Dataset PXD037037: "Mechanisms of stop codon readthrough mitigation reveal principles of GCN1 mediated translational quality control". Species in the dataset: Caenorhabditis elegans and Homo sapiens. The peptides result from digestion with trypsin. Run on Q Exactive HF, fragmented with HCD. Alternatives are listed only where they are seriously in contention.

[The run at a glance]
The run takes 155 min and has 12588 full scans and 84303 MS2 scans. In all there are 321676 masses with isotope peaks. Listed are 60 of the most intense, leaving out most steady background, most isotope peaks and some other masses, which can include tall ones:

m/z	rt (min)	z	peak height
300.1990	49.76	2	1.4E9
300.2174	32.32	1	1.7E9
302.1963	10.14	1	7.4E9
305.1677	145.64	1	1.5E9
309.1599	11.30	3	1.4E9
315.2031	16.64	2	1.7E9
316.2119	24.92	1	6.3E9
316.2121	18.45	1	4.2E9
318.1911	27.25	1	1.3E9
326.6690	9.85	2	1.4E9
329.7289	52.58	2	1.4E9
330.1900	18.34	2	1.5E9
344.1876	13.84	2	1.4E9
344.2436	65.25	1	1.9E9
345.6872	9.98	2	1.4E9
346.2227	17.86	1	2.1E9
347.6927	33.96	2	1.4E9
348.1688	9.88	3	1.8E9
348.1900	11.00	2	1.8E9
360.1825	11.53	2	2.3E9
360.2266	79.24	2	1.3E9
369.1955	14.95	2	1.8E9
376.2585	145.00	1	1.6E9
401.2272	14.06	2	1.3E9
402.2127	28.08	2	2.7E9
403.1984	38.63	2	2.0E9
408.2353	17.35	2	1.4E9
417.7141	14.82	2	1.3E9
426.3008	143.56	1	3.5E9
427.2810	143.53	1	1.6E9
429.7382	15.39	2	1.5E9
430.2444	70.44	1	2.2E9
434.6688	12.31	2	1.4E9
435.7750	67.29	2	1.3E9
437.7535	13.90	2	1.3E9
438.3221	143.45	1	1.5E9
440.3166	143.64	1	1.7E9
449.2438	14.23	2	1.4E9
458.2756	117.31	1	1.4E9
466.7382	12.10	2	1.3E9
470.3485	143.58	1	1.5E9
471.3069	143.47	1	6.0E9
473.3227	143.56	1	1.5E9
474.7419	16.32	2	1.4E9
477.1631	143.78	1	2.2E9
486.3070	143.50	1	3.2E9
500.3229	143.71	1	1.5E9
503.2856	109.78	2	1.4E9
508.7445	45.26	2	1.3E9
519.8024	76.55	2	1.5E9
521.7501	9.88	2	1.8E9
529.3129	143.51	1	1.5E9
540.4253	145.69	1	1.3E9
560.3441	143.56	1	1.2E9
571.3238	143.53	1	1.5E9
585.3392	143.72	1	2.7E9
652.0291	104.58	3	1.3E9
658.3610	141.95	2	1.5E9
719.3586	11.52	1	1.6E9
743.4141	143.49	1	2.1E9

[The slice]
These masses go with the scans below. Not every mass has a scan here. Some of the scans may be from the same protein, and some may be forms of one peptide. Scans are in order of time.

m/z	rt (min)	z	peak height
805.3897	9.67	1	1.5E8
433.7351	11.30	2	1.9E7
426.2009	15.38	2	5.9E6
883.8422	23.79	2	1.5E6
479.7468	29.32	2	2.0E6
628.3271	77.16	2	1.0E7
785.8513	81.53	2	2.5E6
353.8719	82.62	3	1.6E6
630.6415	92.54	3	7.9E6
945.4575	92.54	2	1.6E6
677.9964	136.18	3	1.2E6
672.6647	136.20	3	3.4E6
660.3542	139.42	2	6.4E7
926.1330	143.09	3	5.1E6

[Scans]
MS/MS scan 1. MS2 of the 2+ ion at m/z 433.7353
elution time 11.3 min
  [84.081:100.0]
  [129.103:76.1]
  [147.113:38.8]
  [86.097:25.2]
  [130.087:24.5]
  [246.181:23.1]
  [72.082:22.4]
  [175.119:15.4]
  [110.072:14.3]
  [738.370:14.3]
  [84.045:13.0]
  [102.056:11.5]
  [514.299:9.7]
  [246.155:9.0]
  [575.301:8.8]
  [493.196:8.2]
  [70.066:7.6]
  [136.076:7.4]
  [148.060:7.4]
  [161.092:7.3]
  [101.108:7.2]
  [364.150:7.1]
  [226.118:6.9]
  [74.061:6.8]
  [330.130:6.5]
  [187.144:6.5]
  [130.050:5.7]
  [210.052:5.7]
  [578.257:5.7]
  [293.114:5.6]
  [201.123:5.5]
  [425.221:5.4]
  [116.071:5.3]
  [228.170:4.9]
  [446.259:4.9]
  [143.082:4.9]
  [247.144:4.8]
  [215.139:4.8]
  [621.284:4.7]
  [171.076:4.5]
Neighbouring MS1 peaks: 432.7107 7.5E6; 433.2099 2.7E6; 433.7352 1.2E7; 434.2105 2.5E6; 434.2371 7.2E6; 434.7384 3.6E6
Candidate sequences:
* KYEAEVK, 0.99
From: Asparagine--tRNA ligase, cytoplasmic (nars-1, Q19722)
Peaks accounted for:
  84.081 imm K-NH3
  129.103 y1-H2O
  147.113 y1
  130.087 y1-NH3
  246.181 y2
  72.082 imm V
  738.370 y6
  84.045 imm E-H2O
  102.056 imm E
  575.301 y5
  136.076 imm Y
  101.108 a1
  364.150 int. YEA
  330.130 int. EAE
  425.221 p-NH3^2
  228.170 y2-H2O
  446.259 y4
  621.284 b5

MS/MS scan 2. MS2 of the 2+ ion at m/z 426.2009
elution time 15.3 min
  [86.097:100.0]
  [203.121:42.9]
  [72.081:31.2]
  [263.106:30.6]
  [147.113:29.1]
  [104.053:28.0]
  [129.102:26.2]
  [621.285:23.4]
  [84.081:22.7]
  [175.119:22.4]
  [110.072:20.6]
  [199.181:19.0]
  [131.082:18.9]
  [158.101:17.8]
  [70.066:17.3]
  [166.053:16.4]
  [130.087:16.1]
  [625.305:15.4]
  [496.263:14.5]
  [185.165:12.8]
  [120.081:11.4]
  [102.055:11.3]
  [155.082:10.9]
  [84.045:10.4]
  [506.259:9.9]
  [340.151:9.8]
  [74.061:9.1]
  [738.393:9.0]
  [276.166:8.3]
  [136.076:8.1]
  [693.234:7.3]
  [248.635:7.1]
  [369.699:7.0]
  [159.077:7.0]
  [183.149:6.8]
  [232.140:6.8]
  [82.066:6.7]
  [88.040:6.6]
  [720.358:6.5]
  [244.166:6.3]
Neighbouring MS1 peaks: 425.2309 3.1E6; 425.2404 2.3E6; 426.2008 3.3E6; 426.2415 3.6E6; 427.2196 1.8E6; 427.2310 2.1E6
Candidate sequences:
* MVDETTR, 0.99
From: Glutathione peroxidase (gpx-5, Q93204)
Peaks accounted for:
  203.121 a2
  72.081 imm V
  104.053 imm M
  621.285 y5
  175.119 y1
  102.055 imm E
  84.045 imm E-H2O
  506.259 y4
  74.061 imm T
  276.166 y2
  88.040 imm D
  720.358 y6

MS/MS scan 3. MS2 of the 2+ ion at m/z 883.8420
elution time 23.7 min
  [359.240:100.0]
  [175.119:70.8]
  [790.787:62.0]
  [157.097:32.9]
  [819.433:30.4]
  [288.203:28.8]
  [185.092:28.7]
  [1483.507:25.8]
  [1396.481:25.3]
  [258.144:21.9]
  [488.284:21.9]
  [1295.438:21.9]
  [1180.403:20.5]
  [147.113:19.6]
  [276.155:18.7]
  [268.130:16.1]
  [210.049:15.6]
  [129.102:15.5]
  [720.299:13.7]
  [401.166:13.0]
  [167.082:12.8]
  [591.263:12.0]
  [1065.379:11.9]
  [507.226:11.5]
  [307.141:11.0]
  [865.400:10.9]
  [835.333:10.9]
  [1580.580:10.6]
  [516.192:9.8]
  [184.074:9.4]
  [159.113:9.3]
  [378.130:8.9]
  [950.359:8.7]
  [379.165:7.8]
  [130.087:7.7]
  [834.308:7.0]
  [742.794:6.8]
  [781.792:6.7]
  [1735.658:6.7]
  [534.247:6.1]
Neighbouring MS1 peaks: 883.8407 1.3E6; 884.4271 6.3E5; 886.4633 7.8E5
Candidate sequences:
* VSPSTDDDDDEGEEEK, 0.99
From: Ceramide synthase hyl-1 (hyl-1, G5ED45)
Peaks accounted for:
  790.787 y14^2
  157.097 int. SP-CO
  185.092 int. SP
  1483.507 y13
  1396.481 y12
  258.144 y2-H2O
  1295.438 y11
  1180.403 y10
  147.113 y1
  276.155 y2
  129.102 y1-H2O
  720.299 y6
  401.166 int. PSTD
  167.082 int. SP-H2O
  591.263 y5
  1065.379 y9
  835.333 y7
  1580.580 y14
  516.192 int. PSTDD
  159.113 a2
  950.359 y8
  130.087 y1-NH3
  834.308 y15^2
  781.792 y14-H2O^2
  534.247 y4

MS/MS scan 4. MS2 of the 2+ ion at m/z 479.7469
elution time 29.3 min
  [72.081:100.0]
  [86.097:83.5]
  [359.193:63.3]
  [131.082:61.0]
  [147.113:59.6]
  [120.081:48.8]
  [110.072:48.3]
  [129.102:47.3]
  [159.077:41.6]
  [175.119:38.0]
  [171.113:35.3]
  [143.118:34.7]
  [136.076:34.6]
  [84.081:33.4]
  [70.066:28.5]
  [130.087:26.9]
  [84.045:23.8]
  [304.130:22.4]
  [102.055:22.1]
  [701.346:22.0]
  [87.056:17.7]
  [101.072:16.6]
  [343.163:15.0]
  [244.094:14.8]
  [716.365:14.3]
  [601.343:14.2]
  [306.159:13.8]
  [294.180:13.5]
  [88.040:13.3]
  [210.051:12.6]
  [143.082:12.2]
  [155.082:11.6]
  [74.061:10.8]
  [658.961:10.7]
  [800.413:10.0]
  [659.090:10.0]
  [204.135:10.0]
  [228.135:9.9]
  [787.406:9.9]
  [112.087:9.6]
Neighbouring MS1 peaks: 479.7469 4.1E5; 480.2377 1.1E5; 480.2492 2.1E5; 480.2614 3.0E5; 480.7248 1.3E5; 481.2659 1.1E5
Candidate sequences:
* SAVDQVPDK, 0.99
From: Medium-chain acyl-CoA ligase ACSF2, mitochondrial (acs-1, Q9UAV8)
Peaks accounted for:
  72.081 imm V
  359.193 y3
  131.082 a2
  147.113 y1
  129.102 y1-H2O
  159.077 b2
  84.081 imm K-NH3
  70.066 imm P
  130.087 y1-NH3
  84.045 imm Q-NH3
  701.346 y6
  101.072 imm Q
  343.163 int. VDQ
  88.040 imm D
  800.413 y7

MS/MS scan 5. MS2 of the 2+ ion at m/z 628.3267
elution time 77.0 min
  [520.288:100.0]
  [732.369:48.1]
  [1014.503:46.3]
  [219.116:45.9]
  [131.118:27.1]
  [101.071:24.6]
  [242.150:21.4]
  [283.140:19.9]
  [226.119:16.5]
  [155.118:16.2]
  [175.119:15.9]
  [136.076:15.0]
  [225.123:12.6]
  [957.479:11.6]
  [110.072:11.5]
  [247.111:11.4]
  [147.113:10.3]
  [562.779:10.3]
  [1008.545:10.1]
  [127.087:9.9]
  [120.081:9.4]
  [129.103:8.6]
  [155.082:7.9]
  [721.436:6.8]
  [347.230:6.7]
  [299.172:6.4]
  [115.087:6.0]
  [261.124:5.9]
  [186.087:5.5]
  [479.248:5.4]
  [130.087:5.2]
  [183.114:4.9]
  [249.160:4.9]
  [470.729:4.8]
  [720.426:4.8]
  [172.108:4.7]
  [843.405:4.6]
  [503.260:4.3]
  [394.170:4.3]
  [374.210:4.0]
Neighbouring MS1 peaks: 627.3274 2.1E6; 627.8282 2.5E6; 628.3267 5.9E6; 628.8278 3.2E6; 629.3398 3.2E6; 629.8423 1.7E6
Candidate sequences:
* IQGPQPDPFTR, 0.99
From: Mitochondrial 2-oxodicarboxylate carrier (slc-25a21, O62347)
Peaks accounted for:
  520.288 y4
  732.369 y6
  1014.503 y9
  101.071 imm Q
  242.150 b2
  283.140 int. QGP
  226.119 int. PQ
  175.119 y1
  225.123 b2-NH3
  957.479 y8
  562.779 y10-H2O^2
  127.087 int. GP-CO
  120.081 imm F
  155.082 int. GP
  299.172 b3
  186.087 int. QG
  479.248 y8^2
  470.729 y8-NH3^2
  843.405 y7-NH3
  503.260 y4-NH3

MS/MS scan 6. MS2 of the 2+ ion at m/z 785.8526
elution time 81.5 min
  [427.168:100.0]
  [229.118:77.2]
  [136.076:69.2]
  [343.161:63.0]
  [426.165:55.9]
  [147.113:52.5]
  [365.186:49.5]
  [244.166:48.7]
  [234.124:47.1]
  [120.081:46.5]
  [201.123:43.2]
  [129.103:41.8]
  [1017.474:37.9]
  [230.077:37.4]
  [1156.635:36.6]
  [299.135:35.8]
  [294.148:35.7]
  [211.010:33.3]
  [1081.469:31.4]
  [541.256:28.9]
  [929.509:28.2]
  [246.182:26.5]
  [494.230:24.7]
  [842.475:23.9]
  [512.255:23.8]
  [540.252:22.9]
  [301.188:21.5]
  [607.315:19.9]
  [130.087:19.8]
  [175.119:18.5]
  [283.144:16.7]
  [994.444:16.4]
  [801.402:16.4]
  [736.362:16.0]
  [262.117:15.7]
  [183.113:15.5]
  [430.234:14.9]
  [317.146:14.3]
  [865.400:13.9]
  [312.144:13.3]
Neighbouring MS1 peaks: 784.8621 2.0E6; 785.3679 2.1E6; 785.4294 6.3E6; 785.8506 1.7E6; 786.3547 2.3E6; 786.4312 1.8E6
Candidate sequences:
* IDNFSEEELEAM[Oxidation]K, 0.99
From: Skp1-related protein (skr-4, Q9U1Y9)
Peaks accounted for:
  229.118 b2
  343.161 b3
  147.113 y1
  365.186 y3
  120.081 imm F
  201.123 a2
  129.103 y1-H2O
  1017.474 y9-CH4SO
  294.148 y2
  1081.469 y9
  494.230 y4
  301.188 y3-CH4SO
  607.315 y5
  130.087 y1-NH3
  994.444 y8
  801.402 y7-CH4SO
  736.362 y6
  430.234 y4-CH4SO
  865.400 y7

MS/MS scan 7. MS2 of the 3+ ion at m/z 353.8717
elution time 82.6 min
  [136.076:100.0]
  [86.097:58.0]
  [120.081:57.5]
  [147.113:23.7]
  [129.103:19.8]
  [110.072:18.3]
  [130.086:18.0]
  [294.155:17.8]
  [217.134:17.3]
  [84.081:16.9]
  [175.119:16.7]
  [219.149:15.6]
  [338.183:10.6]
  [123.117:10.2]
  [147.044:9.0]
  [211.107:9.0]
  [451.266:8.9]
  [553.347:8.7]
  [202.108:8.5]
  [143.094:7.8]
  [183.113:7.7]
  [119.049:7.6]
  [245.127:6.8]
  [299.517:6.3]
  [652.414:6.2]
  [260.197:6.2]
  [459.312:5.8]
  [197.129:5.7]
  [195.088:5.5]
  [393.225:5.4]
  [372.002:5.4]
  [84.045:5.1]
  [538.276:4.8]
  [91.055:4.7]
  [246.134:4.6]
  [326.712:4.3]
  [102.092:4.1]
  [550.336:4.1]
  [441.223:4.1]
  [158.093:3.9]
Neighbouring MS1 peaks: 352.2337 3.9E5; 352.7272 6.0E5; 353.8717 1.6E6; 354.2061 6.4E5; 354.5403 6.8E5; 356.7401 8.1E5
Candidate sequences:
* YPFVGHVLK, 0.99
From: Uncharacterized protein K10D2.5 (K10D2.5, Q09411)
Peaks accounted for:
  136.076 imm Y
  86.097 imm L/I
  120.081 imm F
  147.113 y1
  129.103 y1-H2O
  110.072 imm H
  130.086 y1-NH3
  294.155 int. VGH
  217.134 int. PF-CO
  84.081 imm K-NH3
  553.347 y5
  245.127 int. PF
  299.517 y8^3
  652.414 y6
  260.197 y2
  195.088 int. GH
  393.225 int. VGHV
  538.276 int. PFVGH
  326.712 y6^2
  441.223 int. FVGH

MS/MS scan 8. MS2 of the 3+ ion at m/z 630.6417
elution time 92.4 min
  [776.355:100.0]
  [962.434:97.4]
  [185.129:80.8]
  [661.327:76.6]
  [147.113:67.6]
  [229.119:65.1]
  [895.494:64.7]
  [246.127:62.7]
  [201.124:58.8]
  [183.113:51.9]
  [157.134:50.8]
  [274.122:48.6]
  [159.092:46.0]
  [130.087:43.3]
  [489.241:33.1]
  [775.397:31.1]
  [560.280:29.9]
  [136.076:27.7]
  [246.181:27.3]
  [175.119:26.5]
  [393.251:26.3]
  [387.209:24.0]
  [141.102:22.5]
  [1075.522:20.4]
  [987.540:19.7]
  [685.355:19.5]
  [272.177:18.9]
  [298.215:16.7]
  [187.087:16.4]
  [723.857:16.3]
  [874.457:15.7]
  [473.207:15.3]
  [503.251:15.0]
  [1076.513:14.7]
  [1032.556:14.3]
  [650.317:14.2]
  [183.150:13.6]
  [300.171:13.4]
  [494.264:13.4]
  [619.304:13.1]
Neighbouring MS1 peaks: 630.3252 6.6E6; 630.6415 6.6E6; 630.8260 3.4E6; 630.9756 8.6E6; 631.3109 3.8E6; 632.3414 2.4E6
Candidate sequences:
* LDTNGDNQHPIYEFVK, 0.99
From: Glutathione peroxidase (gpx-5, Q93204)
Peaks accounted for:
  147.113 y1
  229.119 b2
  895.494 y7
  201.124 a2
  130.087 y1-NH3
  136.076 imm Y
  246.181 y2
  393.251 y3
  685.355 y5
  723.857 y12^2
  503.251 int. PIYE
  1032.556 y8
  650.317 int. PIYEF

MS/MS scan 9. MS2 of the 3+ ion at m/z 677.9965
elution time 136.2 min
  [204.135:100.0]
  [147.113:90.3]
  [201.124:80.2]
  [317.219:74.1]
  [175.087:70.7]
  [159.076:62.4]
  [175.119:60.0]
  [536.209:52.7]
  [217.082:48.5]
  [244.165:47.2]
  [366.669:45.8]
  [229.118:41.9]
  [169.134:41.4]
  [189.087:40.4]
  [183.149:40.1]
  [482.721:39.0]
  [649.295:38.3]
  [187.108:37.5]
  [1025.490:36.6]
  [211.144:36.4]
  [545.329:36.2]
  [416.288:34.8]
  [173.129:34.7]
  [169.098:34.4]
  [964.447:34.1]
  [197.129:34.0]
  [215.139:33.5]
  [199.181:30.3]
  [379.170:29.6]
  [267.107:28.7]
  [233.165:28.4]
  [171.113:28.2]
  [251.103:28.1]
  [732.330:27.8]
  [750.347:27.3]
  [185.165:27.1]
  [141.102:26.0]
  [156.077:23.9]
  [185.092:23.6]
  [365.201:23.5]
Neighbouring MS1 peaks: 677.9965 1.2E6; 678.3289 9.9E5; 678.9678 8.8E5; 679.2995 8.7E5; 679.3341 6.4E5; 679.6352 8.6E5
Candidate sequences:
* SAPDGHELTVDYW[Oxidation]EVIGK, 0.35
From: Asparagine--tRNA ligase, cytoplasmic (nars-1, Q19722), if the peptide is right
Peaks accounted for:
  204.135 y2
  147.113 y1
  317.219 y3
  159.076 b2
  536.209 int. PDGHE
  649.295 int. PDGHEL
  187.108 y2-NH3
  1025.490 y8
  545.329 y5
  416.288 y4
  365.201 y6-H2O^2

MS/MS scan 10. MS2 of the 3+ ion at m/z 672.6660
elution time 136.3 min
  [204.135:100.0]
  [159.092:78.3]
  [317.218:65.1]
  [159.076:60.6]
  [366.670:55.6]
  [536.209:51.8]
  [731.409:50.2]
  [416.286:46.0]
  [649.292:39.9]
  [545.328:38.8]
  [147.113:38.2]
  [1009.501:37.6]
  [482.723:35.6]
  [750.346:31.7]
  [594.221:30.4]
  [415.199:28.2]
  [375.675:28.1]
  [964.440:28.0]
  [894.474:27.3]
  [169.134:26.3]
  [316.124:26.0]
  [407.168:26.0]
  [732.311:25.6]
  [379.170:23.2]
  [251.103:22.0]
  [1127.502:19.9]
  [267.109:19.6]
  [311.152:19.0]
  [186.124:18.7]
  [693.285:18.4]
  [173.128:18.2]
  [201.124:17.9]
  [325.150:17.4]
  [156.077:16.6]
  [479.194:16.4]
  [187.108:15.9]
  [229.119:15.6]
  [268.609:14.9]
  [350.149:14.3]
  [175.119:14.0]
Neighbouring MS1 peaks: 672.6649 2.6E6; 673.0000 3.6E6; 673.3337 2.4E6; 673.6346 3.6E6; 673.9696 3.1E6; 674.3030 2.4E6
Candidate sequences:
* SAPDGHELTVDYWEVIGK, 0.99
From: Asparagine--tRNA ligase, cytoplasmic (nars-1, Q19722)
Peaks accounted for:
  204.135 y2
  159.092 imm W
  317.218 y3
  159.076 b2
  536.209 int. PDGHE
  731.409 y6
  416.286 y4
  649.292 int. PDGHEL
  545.328 y5
  147.113 y1
  1009.501 y8
  594.221 int. DYWE
  415.199 int. WEV
  894.474 y7
  407.168 int. PDGH
  267.109 int. HE
  186.124 y2-H2O
  173.128 int. TV-CO
  201.124 int. TV
  479.194 int. YWE
  187.108 y2-NH3
  229.119 int. EV
  350.149 int. YW

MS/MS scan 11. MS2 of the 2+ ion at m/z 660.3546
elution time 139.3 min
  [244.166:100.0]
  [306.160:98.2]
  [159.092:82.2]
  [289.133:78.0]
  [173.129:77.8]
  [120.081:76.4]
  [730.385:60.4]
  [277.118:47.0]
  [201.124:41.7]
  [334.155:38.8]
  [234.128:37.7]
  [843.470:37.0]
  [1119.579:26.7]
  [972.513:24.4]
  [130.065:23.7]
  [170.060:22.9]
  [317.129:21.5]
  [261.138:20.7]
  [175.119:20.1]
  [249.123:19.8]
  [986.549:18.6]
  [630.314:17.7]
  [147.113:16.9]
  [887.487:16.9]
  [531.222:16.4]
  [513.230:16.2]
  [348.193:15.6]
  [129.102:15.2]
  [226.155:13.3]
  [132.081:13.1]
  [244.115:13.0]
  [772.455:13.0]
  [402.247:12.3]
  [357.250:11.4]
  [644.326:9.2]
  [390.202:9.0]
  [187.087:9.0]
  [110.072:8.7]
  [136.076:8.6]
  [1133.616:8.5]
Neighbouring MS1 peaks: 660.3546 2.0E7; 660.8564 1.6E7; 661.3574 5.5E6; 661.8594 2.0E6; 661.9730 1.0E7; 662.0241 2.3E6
Candidate sequences:
* WFVDSGLSAIPK, 0.99
From: NADP-dependent oxidoreductase domain-containing protein (CELE_Y39G8B.1, Q9NAI5)
Peaks accounted for:
  244.166 y2
  306.160 a2
  159.092 imm W
  120.081 imm F
  334.155 b2
  986.549 y10
  147.113 y1
  887.487 y9
  129.102 y1-H2O
  226.155 y2-H2O
  772.455 y8
  357.250 y3
  1133.616 y11
Likely co-fragmented peptide: SIFEIAQELNR/2 at m/z 660.35, with y1 175.119, b2 201.124, b3 348.193, y3 402.247, y6 730.385, y7 843.470, y8 972.513, y9 1119.579

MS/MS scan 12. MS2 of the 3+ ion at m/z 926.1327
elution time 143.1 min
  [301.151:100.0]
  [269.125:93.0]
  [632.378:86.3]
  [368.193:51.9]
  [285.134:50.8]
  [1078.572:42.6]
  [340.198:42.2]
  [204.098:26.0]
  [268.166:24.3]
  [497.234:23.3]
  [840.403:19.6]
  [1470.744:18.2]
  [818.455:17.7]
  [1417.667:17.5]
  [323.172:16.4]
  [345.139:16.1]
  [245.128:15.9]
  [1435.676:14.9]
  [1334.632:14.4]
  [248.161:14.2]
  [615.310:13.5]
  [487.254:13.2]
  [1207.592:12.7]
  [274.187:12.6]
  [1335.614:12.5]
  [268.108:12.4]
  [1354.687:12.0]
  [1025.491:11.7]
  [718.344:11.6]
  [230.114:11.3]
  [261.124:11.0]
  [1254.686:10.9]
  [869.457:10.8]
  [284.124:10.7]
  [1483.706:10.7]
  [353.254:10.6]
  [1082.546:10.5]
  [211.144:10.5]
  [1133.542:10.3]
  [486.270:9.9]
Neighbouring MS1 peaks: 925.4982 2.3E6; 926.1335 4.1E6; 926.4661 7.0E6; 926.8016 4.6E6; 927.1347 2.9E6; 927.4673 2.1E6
Candidate sequences:
* FHPTAWSHGDVVTPFIEQLLAEPAN, 0.90
From: Glutathione peroxidase (gpx-5, Q93204)
Peaks accounted for:
  301.151 y3
  285.134 b2
  204.098 y2
  840.403 b15^2
  1417.667 b13-H2O
  1435.676 b13
  1334.632 b12
  615.310 int. PFIEQ
  487.254 int. PFIE
  1025.491 b18^2
  718.344 b13^2
  284.124 y3-NH3

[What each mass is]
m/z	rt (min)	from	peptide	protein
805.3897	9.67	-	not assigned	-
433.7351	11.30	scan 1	KYEAEVK	nars-1
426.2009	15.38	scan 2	MVDETTR	gpx-5
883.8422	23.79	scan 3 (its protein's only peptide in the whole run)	VSPSTDDDDDEGEEEK	hyl-1 (rests on one peptide)
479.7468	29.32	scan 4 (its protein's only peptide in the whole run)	SAVDQVPDK	acs-1 (rests on one peptide)
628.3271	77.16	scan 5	IQGPQPDPFTR	slc-25a21
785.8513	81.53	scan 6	IDNFSEEELEAM[Oxidation]K	skr-4
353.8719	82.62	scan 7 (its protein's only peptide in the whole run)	YPFVGHVLK	K10D2.5 (rests on one peptide)
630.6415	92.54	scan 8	LDTNGDNQHPIYEFVK	gpx-5
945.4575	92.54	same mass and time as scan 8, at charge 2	LDTNGDNQHPIYEFVK	gpx-5
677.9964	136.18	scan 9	SAPDGHELTVDYW[Oxidation]EVIGK (only a guess)	nars-1, if the peptide is right
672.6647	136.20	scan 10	SAPDGHELTVDYWEVIGK	nars-1
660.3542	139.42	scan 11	WFVDSGLSAIPK	NADP-dependent oxidoreductase domain-containing protein (Q9NAI5)
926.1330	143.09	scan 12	FHPTAWSHGDVVTPFIEQLLAEPAN	gpx-5

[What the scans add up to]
- Scans 1 and 10: 2 peptides of Asparagine--tRNA ligase, cytoplasmic (nars-1, Q19722). These scans cover residues 65-71 and 189-206 of its 545 residues. Scan 9 may belong here too.
- Scans 2, 8 and 12: 3 peptides of Glutathione peroxidase (gpx-5, Q93204). These scans cover residues 23-29, 139-154 and 199-223 of its 223 residues.